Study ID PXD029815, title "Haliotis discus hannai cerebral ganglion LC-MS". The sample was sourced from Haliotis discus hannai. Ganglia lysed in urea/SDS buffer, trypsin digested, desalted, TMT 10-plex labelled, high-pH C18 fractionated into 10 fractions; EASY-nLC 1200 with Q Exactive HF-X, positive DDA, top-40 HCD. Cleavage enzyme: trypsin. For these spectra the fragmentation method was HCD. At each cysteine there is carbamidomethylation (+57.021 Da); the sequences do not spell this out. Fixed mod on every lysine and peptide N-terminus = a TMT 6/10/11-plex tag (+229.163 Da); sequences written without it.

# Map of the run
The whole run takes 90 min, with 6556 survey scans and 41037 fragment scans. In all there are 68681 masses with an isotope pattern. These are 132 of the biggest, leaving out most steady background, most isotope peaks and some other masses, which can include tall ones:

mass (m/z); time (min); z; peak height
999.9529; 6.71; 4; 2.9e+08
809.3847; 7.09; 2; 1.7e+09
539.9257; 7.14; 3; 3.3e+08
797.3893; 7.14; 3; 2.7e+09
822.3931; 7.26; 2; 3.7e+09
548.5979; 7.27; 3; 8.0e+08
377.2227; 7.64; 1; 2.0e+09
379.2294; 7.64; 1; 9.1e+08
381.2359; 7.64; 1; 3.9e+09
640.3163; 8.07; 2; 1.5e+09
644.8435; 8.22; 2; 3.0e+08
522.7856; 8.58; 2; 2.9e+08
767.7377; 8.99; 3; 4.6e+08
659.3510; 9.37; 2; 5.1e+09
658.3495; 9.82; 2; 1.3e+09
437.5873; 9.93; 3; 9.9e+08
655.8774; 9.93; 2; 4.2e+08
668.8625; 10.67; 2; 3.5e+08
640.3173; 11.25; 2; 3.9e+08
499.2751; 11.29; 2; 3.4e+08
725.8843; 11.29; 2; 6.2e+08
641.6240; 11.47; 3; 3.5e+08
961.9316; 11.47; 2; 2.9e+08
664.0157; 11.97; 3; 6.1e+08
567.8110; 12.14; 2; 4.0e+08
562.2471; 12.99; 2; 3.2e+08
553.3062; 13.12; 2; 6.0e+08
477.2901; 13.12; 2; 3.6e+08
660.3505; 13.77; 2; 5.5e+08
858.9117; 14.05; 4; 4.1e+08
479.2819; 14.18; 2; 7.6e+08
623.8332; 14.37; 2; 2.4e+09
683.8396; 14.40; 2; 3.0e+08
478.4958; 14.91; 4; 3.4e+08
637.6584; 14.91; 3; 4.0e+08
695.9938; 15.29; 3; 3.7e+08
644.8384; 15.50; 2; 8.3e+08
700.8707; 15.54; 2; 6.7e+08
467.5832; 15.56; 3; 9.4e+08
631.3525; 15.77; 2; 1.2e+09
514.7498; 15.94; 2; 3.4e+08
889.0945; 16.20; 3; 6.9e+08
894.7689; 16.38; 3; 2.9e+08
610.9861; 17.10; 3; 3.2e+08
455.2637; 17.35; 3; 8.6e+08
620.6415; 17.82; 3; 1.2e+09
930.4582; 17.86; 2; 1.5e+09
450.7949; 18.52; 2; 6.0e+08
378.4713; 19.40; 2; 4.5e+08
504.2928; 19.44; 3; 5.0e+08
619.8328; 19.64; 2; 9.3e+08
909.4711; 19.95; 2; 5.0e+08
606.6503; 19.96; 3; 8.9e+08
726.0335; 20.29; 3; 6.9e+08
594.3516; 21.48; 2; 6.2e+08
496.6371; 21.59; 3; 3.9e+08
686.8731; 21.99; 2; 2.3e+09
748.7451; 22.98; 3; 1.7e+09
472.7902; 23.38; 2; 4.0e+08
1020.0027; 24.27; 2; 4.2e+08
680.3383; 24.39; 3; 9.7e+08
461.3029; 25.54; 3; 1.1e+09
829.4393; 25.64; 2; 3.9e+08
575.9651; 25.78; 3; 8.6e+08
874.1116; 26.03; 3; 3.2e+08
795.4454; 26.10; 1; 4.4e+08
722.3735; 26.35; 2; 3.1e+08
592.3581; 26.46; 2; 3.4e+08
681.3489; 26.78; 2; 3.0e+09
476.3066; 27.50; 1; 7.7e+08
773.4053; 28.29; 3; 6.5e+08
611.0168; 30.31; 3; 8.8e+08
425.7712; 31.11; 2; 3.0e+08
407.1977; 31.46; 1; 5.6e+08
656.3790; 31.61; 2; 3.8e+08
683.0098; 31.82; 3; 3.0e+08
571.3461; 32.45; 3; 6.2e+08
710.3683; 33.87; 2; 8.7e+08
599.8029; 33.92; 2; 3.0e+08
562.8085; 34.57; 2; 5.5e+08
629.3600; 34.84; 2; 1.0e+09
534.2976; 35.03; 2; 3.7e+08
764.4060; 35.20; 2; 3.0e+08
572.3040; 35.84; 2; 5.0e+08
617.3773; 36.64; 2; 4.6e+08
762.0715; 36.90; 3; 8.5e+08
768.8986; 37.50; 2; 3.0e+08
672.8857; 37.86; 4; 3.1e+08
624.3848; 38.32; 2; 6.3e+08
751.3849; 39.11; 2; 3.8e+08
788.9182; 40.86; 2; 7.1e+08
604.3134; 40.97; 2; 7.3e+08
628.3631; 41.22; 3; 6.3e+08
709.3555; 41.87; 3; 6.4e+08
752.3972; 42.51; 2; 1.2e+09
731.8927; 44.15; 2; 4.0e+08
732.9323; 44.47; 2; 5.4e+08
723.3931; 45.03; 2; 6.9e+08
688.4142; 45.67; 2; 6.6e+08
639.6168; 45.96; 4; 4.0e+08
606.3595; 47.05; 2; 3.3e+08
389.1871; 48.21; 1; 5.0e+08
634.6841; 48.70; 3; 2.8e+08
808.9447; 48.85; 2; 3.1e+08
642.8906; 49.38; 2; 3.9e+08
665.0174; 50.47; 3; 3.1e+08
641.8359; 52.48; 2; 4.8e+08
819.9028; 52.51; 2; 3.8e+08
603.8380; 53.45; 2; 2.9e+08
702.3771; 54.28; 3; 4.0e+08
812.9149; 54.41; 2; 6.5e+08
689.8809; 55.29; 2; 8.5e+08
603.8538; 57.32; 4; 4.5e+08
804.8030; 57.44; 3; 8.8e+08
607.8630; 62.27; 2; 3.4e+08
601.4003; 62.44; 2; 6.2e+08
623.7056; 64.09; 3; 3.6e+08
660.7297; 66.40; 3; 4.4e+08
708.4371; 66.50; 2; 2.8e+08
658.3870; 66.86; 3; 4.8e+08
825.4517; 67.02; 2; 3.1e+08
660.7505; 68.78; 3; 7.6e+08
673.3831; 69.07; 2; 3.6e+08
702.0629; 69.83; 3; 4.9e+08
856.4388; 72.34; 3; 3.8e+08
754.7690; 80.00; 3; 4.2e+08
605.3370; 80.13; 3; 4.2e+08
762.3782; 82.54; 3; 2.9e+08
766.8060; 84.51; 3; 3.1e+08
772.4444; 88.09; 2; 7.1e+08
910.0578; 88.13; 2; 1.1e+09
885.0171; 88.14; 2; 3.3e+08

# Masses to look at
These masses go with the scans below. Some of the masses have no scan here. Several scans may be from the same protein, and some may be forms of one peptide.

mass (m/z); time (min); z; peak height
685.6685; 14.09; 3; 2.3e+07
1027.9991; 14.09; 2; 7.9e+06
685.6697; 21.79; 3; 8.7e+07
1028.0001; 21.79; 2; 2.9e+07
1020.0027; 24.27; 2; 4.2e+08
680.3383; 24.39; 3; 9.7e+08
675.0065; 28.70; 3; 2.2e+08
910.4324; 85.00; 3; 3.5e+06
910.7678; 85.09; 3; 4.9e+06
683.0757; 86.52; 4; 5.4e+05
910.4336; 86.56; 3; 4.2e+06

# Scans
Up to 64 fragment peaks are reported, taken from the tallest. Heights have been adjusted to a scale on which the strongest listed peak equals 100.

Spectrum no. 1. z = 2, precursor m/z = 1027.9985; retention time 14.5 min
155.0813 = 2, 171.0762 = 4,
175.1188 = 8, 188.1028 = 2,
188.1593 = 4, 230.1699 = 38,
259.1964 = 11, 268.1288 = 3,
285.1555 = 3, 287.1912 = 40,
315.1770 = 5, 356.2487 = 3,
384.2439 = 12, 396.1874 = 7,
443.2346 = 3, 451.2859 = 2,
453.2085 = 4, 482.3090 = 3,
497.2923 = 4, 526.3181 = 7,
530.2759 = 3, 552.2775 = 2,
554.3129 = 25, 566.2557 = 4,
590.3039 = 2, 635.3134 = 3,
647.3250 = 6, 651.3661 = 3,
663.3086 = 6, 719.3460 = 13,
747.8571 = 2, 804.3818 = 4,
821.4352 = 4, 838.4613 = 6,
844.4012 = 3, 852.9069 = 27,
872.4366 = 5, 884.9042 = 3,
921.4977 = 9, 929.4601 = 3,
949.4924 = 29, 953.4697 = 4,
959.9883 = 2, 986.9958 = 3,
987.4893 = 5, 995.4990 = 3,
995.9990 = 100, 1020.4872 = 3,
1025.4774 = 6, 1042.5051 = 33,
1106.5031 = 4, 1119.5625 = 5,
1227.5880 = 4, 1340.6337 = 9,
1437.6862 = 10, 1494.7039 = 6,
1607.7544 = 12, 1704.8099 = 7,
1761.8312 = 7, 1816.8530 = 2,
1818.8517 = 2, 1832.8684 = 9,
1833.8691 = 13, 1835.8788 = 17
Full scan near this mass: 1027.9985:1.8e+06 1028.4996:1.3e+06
Labelled peaks:
  175.1188 y1
  1106.5031 y10
  884.9042 y17 2+
  287.1912 b1
  384.2439 b2
  497.2923 b3
  554.3129 b4
  651.3661 b5
  821.4352 b7
  949.4924 b8
  1119.5625 b10
  315.1770 y3-CH4SO
  443.2346 y4-CH4SO
  590.3039 y5-CH4SO
  647.3250 y6-CH4SO
  872.4366 y8-CH4SO
  929.4601 y9-CH4SO
  1042.5051 y10-CH4SO
  1227.5880 y12-CH4SO
  1340.6337 y13-CH4SO
  1437.6862 y14-CH4SO
  1494.7039 y15-CH4SO
  1607.7544 y16-CH4SO
  1704.8099 y17-CH4SO
  852.9069 y17-CH4SO 2+
  259.1964 a1
  356.2487 a2
  526.3181 a4
  921.4977 a8
  995.9990 p-CH4SO 2+
  268.1288 internal PP(ox)G
  396.1874 internal PP(ox)GQ
  453.2085 internal P(ox)GPQG
  566.2557 internal P(ox)GPP(ox)GQ
  230.1699 whole tag
Call: GPP(ox)GPP(ox)GQP(ox)GPQGFQGM(ox)R (about even, 55%) or GPP(ox)GPP(ox)GQP(ox)GP(ox)QGFQGMR (less likely, 20%)
Positional isomers that this scan does not fully resolve.
Source protein: Type I collagen (A0A3G1ZIU1, Haliotis discus), if the peptide is right

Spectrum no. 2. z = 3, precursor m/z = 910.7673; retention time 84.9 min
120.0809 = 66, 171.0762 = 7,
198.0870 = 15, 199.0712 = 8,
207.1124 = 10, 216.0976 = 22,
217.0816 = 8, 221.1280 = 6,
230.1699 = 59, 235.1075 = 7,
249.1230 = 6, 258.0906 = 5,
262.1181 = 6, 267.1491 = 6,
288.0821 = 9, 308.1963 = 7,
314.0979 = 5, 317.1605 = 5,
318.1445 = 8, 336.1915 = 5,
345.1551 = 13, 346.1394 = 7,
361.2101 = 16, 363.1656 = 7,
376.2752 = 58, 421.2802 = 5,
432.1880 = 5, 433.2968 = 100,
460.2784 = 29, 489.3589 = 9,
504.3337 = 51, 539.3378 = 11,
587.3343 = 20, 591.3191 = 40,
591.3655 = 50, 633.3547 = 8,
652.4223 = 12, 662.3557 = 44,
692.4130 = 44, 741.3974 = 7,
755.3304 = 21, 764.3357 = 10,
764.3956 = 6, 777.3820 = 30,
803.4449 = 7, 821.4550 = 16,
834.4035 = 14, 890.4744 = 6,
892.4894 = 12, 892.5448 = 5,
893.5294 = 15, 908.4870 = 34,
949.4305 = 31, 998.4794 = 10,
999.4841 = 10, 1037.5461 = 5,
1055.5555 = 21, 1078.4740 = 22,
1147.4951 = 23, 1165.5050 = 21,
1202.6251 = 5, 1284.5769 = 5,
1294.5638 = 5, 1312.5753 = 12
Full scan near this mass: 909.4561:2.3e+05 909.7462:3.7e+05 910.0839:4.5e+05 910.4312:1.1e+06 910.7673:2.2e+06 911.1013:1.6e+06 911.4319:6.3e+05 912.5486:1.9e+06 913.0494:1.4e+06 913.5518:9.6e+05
Labelled peaks:
  376.2752 y1
  433.2968 y2
  504.3337 y3
  591.3655 y4
  692.4130 y5
  821.4550 y6
  908.4870 y7
  1055.5555 y8
  1202.6251 y9
  361.2101 b1
  460.2784 b2
  591.3191 b3
  662.3557 b4
  777.3820 b5
  834.4035 b6
  949.4305 b7
  1078.4740 b8
  1165.5050 b9
  1312.5753 b10
  803.4449 y6-H2O
  890.4744 y7-H2O
  1037.5461 y8-H2O
  1147.4951 b9-H2O
  1294.5638 b10-H2O
  1284.5769 a10
  198.0870 internal NT-H2O
  199.0712 internal ES-H2O
  207.1124 internal SF-CO
  216.0976 internal NT
  217.0816 internal ES
  221.1280 internal TF-CO
  235.1075 internal SF
  249.1230 internal TF
  262.1181 internal FN
  288.0821 internal N(deam)GD
  345.1551 internal FNT-H2O
  363.1656 internal FNT
  120.0809 imm F
  230.1699 whole tag
Call: MVMAN(deam)GDESFNTFFSETSAGK as its M+1 isotope (highly likely, 90%)
Source protein: Tubulin alpha chain (TUBA, R9QMN0, Haliotis discus)

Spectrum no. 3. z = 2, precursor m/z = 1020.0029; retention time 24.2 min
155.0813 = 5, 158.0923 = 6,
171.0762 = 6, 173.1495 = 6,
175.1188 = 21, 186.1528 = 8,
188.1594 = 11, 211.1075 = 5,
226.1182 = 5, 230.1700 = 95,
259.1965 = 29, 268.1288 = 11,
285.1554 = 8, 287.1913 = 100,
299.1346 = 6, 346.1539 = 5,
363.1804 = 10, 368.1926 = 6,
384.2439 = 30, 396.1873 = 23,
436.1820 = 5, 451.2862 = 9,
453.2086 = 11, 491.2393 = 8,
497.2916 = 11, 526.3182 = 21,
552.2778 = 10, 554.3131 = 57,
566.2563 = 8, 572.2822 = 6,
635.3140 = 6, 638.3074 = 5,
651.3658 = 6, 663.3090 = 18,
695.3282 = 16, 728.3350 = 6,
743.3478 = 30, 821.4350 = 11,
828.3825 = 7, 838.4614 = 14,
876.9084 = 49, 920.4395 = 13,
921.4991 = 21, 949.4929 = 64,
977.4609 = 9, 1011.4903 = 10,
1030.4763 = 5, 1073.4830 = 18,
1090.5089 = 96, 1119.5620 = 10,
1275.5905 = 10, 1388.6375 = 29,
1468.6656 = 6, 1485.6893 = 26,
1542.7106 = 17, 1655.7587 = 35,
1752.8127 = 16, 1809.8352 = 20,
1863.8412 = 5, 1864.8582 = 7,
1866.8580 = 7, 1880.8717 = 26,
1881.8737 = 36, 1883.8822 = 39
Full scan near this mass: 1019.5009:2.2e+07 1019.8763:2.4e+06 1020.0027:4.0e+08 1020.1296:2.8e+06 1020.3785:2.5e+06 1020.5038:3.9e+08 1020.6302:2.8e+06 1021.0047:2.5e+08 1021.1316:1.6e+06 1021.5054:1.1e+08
Labelled peaks:
  175.1188 y1
  363.1804 y3
  491.2393 y4
  638.3074 y5
  695.3282 y6
  920.4395 y8
  977.4609 y9
  1090.5089 y10
  1275.5905 y12
  1388.6375 y13
  1485.6893 y14
  743.3478 y14 2+
  1542.7106 y15
  1655.7587 y16
  828.3825 y16 2+
  1752.8127 y17
  876.9084 y17 2+
  287.1913 b1
  384.2439 b2
  497.2916 b3
  554.3131 b4
  651.3658 b5
  821.4350 b7
  949.4929 b8
  1119.5620 b10
  158.0923 y1-NH3
  346.1539 y3-NH3
  1073.4830 y10-NH3
  1468.6656 y14-NH3
  259.1965 a1
  526.3182 a4
  921.4991 a8
  1011.4903 p-NH3 2+
  155.0813 internal GP
  171.0762 internal P(ox)G
  211.1075 internal PP(ox)
  226.1182 internal PQ
  268.1288 internal PP(ox)G
  299.1346 internal P(ox)GQ
  396.1873 internal PP(ox)GQ
  453.2086 internal P(ox)GPQG
  566.2563 internal P(ox)GPP(ox)GQ
  230.1700 whole tag
Call: GPP(ox)GPP(ox)GQP(ox)GPQGFQGMR (highly likely, 90%)
Source protein: Type I collagen (A0A3G1ZIU1, Haliotis discus)

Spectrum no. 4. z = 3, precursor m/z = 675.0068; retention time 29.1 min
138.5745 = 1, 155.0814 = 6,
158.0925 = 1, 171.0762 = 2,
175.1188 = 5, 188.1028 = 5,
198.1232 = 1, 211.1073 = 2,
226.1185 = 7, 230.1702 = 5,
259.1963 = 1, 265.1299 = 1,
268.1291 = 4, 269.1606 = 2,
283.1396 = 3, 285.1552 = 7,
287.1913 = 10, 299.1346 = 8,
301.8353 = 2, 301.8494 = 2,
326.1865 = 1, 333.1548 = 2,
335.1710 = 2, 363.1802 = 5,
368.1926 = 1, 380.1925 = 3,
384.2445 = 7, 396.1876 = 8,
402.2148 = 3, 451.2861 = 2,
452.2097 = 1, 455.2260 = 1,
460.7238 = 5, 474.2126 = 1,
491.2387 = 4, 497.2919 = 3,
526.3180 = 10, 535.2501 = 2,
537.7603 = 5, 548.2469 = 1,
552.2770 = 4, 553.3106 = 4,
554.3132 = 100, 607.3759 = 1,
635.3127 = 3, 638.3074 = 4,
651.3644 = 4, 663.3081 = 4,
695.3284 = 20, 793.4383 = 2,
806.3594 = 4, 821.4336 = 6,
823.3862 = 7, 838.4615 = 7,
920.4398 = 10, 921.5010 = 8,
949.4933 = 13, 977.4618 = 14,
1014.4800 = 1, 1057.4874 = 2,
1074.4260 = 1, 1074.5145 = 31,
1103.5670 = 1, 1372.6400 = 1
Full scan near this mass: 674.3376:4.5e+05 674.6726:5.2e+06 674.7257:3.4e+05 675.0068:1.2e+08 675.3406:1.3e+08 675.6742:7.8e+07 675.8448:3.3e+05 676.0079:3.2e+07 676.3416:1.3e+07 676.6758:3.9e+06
Against scan 3, this peptide measures about 15.99 Da lighter. The peaks in common include scan 3's b8, y1, y3, y4, y5, y6, y8 and y9. Shifted by that mass: scan 3's b10 to 1103.5670, y10 to 1074.5145, y13 to 1372.6400.
Labelled peaks:
  175.1188 y1
  363.1802 y3
  491.2387 y4
  638.3074 y5
  695.3284 y6
  823.3862 y7
  920.4398 y8
  460.7238 y8 2+
  977.4618 y9
  1074.5145 y10
  537.7603 y10 2+
  1372.6400 y13
  287.1913 b1
  384.2445 b2
  497.2919 b3
  554.3132 b4
  651.3644 b5
  821.4336 b7
  949.4933 b8
  1103.5670 b10
  158.0925 y1-NH3
  474.2126 y4-NH3
  806.3594 y7-NH3
  452.2097 y8-NH3 2+
  1057.4874 y10-NH3
  259.1963 a1
  526.3180 a4
  793.4383 a7
  921.5010 a8
  155.0814 internal GP
  171.0762 internal P(ox)G
  198.1232 internal QP-CO
  211.1073 internal PP(ox)
  226.1185 internal QP
  268.1291 internal PP(ox)G
  283.1396 internal GQP
  299.1346 internal P(ox)GQ
  333.1548 internal QGF
  380.1925 internal QPGP
  396.1876 internal PP(ox)GQ
  535.2501 internal PP(ox)GPP(ox)G
  230.1702 whole tag
Call: GPP(ox)GPP(ox)GQPGPQGFQGMR (more likely than not, 75%)
Source protein: Type I collagen (A0A3G1ZIU1, Haliotis discus), if the peptide is right

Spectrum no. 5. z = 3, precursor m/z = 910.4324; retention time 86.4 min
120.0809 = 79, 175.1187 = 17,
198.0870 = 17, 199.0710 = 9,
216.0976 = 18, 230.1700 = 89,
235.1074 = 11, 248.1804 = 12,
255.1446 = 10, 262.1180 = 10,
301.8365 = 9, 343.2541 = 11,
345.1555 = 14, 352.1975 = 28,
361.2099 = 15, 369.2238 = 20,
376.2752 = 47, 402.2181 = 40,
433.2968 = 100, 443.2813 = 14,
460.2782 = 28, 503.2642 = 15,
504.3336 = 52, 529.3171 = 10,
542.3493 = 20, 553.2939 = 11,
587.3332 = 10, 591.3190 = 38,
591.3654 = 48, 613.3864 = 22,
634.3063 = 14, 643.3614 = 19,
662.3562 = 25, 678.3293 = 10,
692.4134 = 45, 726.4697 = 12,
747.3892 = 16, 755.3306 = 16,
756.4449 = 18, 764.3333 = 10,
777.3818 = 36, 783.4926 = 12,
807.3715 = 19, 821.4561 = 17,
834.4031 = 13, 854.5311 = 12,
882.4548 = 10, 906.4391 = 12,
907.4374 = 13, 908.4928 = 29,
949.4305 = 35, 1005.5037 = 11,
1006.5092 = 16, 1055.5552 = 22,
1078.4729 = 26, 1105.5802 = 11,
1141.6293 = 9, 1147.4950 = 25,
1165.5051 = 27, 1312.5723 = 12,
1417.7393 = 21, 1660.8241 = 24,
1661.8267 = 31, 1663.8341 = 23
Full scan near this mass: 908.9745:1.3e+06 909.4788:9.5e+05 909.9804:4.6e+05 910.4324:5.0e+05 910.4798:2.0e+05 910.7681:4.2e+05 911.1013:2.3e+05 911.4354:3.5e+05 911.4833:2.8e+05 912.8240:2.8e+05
Labelled peaks:
  376.2752 y1
  433.2968 y2
  504.3336 y3
  591.3654 y4
  692.4134 y5
  821.4561 y6
  908.4928 y7
  1055.5552 y8
  361.2099 b1
  460.2782 b2
  591.3190 b3
  662.3562 b4
  777.3818 b5
  834.4031 b6
  949.4305 b7
  1078.4729 b8
  1165.5051 b9
  1312.5723 b10
  1147.4950 b9-H2O
  198.0870 internal NT-H2O
  216.0976 internal NT
  235.1074 internal SF
  262.1180 internal FN
  120.0809 imm F
  230.1700 whole tag
Call: MVMAN(deam)GDESFNTFFSETSAGK (almost certain, 99%)
Source protein: Tubulin alpha chain (TUBA, R9QMN0, Haliotis discus)

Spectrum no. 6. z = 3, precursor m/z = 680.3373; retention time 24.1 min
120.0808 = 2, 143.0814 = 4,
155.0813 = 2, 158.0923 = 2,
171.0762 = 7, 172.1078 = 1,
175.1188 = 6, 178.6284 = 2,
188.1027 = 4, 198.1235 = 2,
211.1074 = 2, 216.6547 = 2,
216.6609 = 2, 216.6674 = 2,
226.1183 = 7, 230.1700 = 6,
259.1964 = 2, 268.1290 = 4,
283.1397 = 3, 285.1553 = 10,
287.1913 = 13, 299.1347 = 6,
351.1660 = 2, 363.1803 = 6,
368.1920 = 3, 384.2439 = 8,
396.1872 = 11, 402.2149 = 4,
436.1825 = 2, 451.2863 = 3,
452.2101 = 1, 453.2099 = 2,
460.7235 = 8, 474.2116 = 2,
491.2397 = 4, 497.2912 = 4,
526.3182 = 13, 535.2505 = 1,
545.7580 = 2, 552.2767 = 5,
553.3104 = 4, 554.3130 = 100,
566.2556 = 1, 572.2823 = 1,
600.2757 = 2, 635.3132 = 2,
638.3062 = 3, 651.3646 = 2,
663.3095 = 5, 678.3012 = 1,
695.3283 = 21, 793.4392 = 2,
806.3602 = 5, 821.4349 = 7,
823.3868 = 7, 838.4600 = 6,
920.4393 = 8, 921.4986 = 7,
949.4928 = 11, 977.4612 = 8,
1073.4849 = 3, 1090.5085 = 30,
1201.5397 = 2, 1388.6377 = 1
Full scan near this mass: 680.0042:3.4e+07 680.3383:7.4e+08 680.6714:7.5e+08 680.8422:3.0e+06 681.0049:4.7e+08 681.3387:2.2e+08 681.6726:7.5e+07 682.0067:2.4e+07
The same neutral mass as scan 3, at another charge and at about the same time. The peaks in common include scan 3's y3, y4, y5, y6, y8, y9, y10 and y13.
Labelled peaks:
  175.1188 y1
  363.1803 y3
  491.2397 y4
  638.3062 y5
  695.3283 y6
  823.3868 y7
  920.4393 y8
  460.7235 y8 2+
  977.4612 y9
  1090.5085 y10
  545.7580 y10 2+
  1388.6377 y13
  287.1913 b1
  384.2439 b2
  497.2912 b3
  554.3130 b4
  651.3646 b5
  821.4349 b7
  949.4928 b8
  158.0923 y1-NH3
  474.2116 y4-NH3
  678.3012 y6-NH3
  806.3602 y7-NH3
  452.2101 y8-NH3 2+
  1073.4849 y10-NH3
  1201.5397 y11-NH3
  259.1964 a1
  526.3182 a4
  793.4392 a7
  921.4986 a8
  143.0814 internal P(ox)G-CO
  155.0813 internal GP
  171.0762 internal P(ox)G
  198.1235 internal PQ-CO
  211.1074 internal PP(ox)
  226.1183 internal PQ
  268.1290 internal PP(ox)G
  283.1397 internal GPQ
  299.1347 internal P(ox)GQ
  396.1872 internal PP(ox)GQ
  453.2099 internal P(ox)GPQG
  535.2505 internal PP(ox)GPP(ox)G
  566.2556 internal P(ox)GPP(ox)GQ
  600.2757 internal P(ox)GPQGF
  120.0808 imm F
  230.1700 whole tag
Call: GPP(ox)GPP(ox)GQP(ox)GPQGFQGMR (more likely than not, 75%)
Source protein: Type I collagen (A0A3G1ZIU1, Haliotis discus), if the peptide is right

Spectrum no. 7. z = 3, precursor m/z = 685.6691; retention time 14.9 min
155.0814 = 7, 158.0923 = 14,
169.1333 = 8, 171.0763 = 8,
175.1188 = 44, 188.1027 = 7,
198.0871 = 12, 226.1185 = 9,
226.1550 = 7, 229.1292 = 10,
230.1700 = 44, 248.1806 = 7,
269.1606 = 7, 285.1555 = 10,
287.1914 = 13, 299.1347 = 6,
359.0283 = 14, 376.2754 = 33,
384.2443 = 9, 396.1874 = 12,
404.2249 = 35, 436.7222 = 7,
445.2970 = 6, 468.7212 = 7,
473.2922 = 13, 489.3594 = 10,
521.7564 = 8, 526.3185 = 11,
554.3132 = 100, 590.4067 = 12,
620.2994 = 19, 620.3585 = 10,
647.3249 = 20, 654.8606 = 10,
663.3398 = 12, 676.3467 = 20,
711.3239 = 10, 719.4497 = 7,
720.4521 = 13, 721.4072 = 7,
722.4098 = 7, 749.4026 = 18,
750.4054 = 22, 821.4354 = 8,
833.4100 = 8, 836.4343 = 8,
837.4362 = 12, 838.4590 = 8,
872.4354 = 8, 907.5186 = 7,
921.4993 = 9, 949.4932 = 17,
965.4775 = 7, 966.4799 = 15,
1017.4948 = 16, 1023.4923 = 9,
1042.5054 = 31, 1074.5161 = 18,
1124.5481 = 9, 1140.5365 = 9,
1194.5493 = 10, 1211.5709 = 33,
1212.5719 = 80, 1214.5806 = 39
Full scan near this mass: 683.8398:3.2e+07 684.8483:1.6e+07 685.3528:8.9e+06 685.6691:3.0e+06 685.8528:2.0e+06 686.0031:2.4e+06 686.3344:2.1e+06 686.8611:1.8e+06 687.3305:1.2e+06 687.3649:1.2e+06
Labelled peaks:
  175.1188 y1
  711.3239 y6
  468.7212 y8 2+
  287.1914 b1
  384.2443 b2
  554.3132 b4
  821.4354 b7
  949.4932 b8
  158.0923 y1-NH3
  647.3249 y6-CH4SO
  872.4354 y8-CH4SO
  436.7222 y8-CH4SO 2+
  1042.5054 y10-CH4SO
  526.3185 a4
  921.4993 a8
  299.1347 internal P(ox)GQ
  396.1874 internal PP(ox)GQ
  230.1700 whole tag
Call: GPP(ox)GPP(ox)GQP(ox)GPQGFQGM(ox)R (less likely, 35%)
Source protein: Type I collagen (A0A3G1ZIU1, Haliotis discus), if the peptide is right

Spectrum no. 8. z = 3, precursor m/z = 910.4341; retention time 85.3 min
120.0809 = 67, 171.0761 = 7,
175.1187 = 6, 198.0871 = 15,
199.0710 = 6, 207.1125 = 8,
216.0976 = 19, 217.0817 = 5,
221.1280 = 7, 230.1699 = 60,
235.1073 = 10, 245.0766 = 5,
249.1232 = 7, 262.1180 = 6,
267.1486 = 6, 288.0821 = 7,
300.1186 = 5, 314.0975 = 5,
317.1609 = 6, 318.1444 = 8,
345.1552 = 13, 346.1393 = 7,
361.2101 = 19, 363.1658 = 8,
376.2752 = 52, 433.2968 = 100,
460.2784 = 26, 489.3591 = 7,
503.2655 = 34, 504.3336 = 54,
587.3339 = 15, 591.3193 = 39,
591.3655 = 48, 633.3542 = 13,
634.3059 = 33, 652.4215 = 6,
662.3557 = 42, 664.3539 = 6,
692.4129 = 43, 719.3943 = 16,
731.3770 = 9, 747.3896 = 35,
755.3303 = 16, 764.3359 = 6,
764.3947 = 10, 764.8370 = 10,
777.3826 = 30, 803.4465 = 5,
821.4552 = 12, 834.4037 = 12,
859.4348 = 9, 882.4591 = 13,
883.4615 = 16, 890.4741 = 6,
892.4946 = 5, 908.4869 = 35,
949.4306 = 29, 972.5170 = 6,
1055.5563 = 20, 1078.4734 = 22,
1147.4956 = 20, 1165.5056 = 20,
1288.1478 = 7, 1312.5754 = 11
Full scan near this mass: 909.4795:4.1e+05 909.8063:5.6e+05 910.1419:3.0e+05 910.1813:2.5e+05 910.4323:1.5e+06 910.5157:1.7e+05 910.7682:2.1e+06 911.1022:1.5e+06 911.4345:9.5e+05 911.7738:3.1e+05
Same precursor as scan 5. Shared peaks include scan 5's y1, y2, y3, y4, y5, y6, y7 and y8.
Labelled peaks:
  376.2752 y1
  433.2968 y2
  504.3336 y3
  591.3655 y4
  692.4129 y5
  821.4552 y6
  908.4869 y7
  1055.5563 y8
  361.2101 b1
  460.2784 b2
  591.3193 b3
  662.3557 b4
  777.3826 b5
  834.4037 b6
  949.4306 b7
  1078.4734 b8
  1165.5056 b9
  1312.5754 b10
  803.4465 y6-H2O
  890.4741 y7-H2O
  1147.4956 b9-H2O
  198.0871 internal NT-H2O
  199.0710 internal ES-H2O
  207.1125 internal SF-CO
  216.0976 internal NT
  217.0817 internal ES
  221.1280 internal TF-CO
  235.1073 internal SF
  245.0766 internal DE
  249.1232 internal TF
  262.1180 internal FN
  288.0821 internal N(deam)GD
  345.1552 internal FNT-H2O
  363.1658 internal FNT
  120.0809 imm F
  230.1699 whole tag
Call: MVMAN(deam)GDESFNTFFSETSAGK (almost certain, 99%)
Source protein: Tubulin alpha chain (TUBA, R9QMN0, Haliotis discus)

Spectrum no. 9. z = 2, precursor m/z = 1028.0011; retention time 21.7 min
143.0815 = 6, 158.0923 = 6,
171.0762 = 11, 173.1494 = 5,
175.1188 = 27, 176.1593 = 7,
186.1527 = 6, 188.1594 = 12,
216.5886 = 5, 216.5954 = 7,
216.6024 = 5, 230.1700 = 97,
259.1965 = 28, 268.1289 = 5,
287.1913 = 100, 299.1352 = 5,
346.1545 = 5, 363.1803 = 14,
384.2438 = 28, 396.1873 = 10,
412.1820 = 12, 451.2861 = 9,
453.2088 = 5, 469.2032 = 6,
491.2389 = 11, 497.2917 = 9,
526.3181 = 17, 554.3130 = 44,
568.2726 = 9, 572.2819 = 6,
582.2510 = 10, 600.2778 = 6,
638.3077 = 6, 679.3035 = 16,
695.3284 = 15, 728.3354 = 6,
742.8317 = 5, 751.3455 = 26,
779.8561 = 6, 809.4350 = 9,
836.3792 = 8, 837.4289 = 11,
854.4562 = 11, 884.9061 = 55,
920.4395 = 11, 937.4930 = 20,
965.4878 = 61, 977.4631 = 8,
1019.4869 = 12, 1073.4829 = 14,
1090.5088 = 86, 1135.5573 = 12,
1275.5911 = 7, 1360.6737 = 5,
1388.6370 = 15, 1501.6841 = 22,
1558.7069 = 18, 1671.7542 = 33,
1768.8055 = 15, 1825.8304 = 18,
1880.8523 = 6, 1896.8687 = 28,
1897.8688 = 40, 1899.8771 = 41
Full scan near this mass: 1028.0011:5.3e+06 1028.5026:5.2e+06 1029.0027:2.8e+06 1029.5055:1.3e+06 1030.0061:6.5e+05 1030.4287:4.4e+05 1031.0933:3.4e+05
Compared with scan 3, the neutral mass is about 16.00 Da heavier. The peaks in common include scan 3's y4, y5, y6, y8, y9, y10, y12 and y13. Moved by the same mass, divided by the ion's charge: that scan's b7 to 837.4289, b8 to 965.4878, b10 to 1135.5573, y14 to 1501.6841, y14 2+ to 751.3455.
Labelled peaks:
  175.1188 y1
  363.1803 y3
  491.2389 y4
  638.3077 y5
  695.3284 y6
  920.4395 y8
  977.4631 y9
  1090.5088 y10
  1275.5911 y12
  1388.6370 y13
  1501.6841 y14
  751.3455 y14 2+
  1558.7069 y15
  779.8561 y15 2+
  1671.7542 y16
  836.3792 y16 2+
  1768.8055 y17
  884.9061 y17 2+
  287.1913 b1
  384.2438 b2
  497.2917 b3
  554.3130 b4
  837.4289 b7
  965.4878 b8
  1135.5573 b10
  1360.6737 b12
  158.0923 y1-NH3
  346.1545 y3-NH3
  1073.4829 y10-NH3
  742.8317 y14-NH3 2+
  259.1965 a1
  526.3181 a4
  809.4350 a7
  937.4930 a8
  1019.4869 p-NH3 2+
  143.0815 internal P(ox)G-CO
  171.0762 internal P(ox)G
  268.1289 internal PP(ox)G
  299.1352 internal P(ox)GQ
  396.1873 internal QP(ox)GP
  412.1820 internal P(ox)P(ox)GQ
  453.2088 internal P(ox)GPQG
  469.2032 internal P(ox)GQP(ox)G
  582.2510 internal P(ox)GP(ox)P(ox)GQ
  600.2778 internal P(ox)GPQGF
  230.1700 whole tag
Call: GPP(ox)GP(ox)P(ox)GQP(ox)GPQGFQGMR (highly likely, 90%)
Source protein: Type I collagen (A0A3G1ZIU1, Haliotis discus)

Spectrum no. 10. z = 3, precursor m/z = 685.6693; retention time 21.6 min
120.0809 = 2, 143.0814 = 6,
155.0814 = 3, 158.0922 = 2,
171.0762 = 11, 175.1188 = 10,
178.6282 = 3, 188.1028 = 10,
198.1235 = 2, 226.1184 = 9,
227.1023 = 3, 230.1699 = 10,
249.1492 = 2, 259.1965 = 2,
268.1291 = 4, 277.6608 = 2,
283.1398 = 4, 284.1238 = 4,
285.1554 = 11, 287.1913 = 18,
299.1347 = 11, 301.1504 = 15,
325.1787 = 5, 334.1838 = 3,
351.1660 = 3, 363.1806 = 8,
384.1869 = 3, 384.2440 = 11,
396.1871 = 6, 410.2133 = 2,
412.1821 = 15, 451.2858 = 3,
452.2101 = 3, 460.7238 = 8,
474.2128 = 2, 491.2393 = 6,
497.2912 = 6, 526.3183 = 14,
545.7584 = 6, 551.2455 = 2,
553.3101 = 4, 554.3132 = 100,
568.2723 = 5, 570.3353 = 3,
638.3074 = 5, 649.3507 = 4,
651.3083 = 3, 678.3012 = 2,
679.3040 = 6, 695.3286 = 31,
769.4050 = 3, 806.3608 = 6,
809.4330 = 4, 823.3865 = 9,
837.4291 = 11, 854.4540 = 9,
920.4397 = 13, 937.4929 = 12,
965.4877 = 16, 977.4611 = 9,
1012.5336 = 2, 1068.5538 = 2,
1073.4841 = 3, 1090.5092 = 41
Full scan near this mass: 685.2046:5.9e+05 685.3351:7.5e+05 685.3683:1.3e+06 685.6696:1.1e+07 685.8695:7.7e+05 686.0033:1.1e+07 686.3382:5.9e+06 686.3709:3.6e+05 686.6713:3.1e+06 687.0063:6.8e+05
Labelled peaks:
  175.1188 y1
  363.1806 y3
  491.2393 y4
  638.3074 y5
  695.3286 y6
  823.3865 y7
  920.4397 y8
  460.7238 y8 2+
  977.4611 y9
  1090.5092 y10
  545.7584 y10 2+
  287.1913 b1
  384.2440 b2
  497.2912 b3
  554.3132 b4
  837.4291 b7
  965.4877 b8
  158.0922 y1-NH3
  474.2128 y4-NH3
  678.3012 y6-NH3
  806.3608 y7-NH3
  452.2101 y8-NH3 2+
  1073.4841 y10-NH3
  649.3507 b5-H2O
  259.1965 a1
  526.3183 a4
  809.4330 a7
  937.4929 a8
  143.0814 internal P(ox)G-CO
  155.0814 internal GP
  171.0762 internal P(ox)G
  198.1235 internal PQ-CO
  226.1184 internal PQ
  227.1023 internal P(ox)P(ox)
  268.1291 internal PP(ox)G
  283.1398 internal GPQ
  284.1238 internal P(ox)GP(ox)
  299.1347 internal P(ox)GQ
  396.1871 internal QP(ox)GP
  412.1821 internal P(ox)P(ox)GQ
  551.2455 internal PP(ox)GP(ox)P(ox)G
  120.0809 imm F
  230.1699 whole tag
Call: GPP(ox)GP(ox)P(ox)GQP(ox)GPQGFQGMR (about even, 40%)
Source protein: Type I collagen (A0A3G1ZIU1, Haliotis discus), if the peptide is right

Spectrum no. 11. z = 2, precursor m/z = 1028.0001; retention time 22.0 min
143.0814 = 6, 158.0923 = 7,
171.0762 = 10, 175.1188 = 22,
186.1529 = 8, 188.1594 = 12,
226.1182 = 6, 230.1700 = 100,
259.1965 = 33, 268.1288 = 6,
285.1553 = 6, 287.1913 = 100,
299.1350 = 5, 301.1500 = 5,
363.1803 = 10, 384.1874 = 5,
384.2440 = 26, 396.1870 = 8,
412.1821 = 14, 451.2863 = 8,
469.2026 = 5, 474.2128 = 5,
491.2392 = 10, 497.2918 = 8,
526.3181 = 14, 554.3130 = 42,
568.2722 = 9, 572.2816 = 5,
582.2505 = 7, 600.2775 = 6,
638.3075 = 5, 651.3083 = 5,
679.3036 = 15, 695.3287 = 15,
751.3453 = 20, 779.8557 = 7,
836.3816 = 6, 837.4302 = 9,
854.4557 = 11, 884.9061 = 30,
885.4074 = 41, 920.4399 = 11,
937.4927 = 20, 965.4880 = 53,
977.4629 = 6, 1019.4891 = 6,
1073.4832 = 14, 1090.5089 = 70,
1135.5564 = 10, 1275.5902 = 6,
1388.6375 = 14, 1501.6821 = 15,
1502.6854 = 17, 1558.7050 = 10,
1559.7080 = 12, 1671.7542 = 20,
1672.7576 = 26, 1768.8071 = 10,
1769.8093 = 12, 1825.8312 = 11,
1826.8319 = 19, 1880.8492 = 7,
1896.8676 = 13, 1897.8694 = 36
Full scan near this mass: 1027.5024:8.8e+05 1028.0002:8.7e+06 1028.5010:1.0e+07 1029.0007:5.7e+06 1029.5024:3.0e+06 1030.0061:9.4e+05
Same precursor as scan 9 and at about the same time. The peaks in common include scan 9's y14, y14 2+, y15, y15 2+, y16, y16 2+, y17 and y17 2+.
Labelled peaks:
  175.1188 y1
  363.1803 y3
  491.2392 y4
  638.3075 y5
  695.3287 y6
  920.4399 y8
  977.4629 y9
  1090.5089 y10
  1275.5902 y12
  1388.6375 y13
  1501.6821 y14
  751.3453 y14 2+
  1558.7050 y15
  779.8557 y15 2+
  1671.7542 y16
  836.3816 y16 2+
  1768.8071 y17
  884.9061 y17 2+
  287.1913 b1
  384.2440 b2
  497.2918 b3
  554.3130 b4
  837.4302 b7
  965.4880 b8
  1135.5564 b10
  158.0923 y1-NH3
  474.2128 y4-NH3
  1073.4832 y10-NH3
  259.1965 a1
  526.3181 a4
  937.4927 a8
  1019.4891 p-NH3 2+
  143.0814 internal P(ox)G-CO
  171.0762 internal P(ox)G
  226.1182 internal PQ
  268.1288 internal PP(ox)G
  299.1350 internal P(ox)GQ
  396.1870 internal QP(ox)GP
  412.1821 internal P(ox)P(ox)GQ
  469.2026 internal P(ox)GQP(ox)G
  582.2505 internal P(ox)GP(ox)P(ox)GQ
  600.2775 internal P(ox)GPQGF
  230.1700 whole tag
  885.4074 y17 2+ M+1
  1502.6854 y14 M+1
  1559.7080 y15 M+1
  1672.7576 y16 M+1
  1769.8093 y17 M+1
Call: GPP(ox)GP(ox)P(ox)GQP(ox)GPQGFQGMR (highly likely, 90%)
Source protein: Type I collagen (A0A3G1ZIU1, Haliotis discus)

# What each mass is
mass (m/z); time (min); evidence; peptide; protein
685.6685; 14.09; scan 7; GPP(ox)GPP(ox)GQP(ox)GPQGFQGM(ox)R (only a guess); Type I collagen (A0A3G1ZIU1), if the peptide is right
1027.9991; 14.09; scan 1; GPP(ox)GPP(ox)GQP(ox)GPQGFQGM(ox)R (uncertain); Type I collagen (A0A3G1ZIU1), if the peptide is right
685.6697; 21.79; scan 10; GPP(ox)GP(ox)P(ox)GQP(ox)GPQGFQGMR (only a guess); Type I collagen (A0A3G1ZIU1), if the peptide is right
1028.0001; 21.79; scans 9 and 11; GPP(ox)GP(ox)P(ox)GQP(ox)GPQGFQGMR; Type I collagen (A0A3G1ZIU1)
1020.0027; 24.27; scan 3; GPP(ox)GPP(ox)GQP(ox)GPQGFQGMR; Type I collagen (A0A3G1ZIU1)
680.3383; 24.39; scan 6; GPP(ox)GPP(ox)GQP(ox)GPQGFQGMR (uncertain); Type I collagen (A0A3G1ZIU1), if the peptide is right
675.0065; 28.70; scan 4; GPP(ox)GPP(ox)GQPGPQGFQGMR (uncertain); Type I collagen (A0A3G1ZIU1), if the peptide is right
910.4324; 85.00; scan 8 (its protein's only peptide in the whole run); MVMAN(deam)GDESFNTFFSETSAGK; TUBA (rests on one peptide)
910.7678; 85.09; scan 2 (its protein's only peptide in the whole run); MVMAN(deam)GDESFNTFFSETSAGK as its M+1 isotope; TUBA (rests on one peptide)
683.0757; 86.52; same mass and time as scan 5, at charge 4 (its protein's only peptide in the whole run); MVMAN(deam)GDESFNTFFSETSAGK; TUBA (rests on one peptide)
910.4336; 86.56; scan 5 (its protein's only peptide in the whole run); MVMAN(deam)GDESFNTFFSETSAGK; TUBA (rests on one peptide)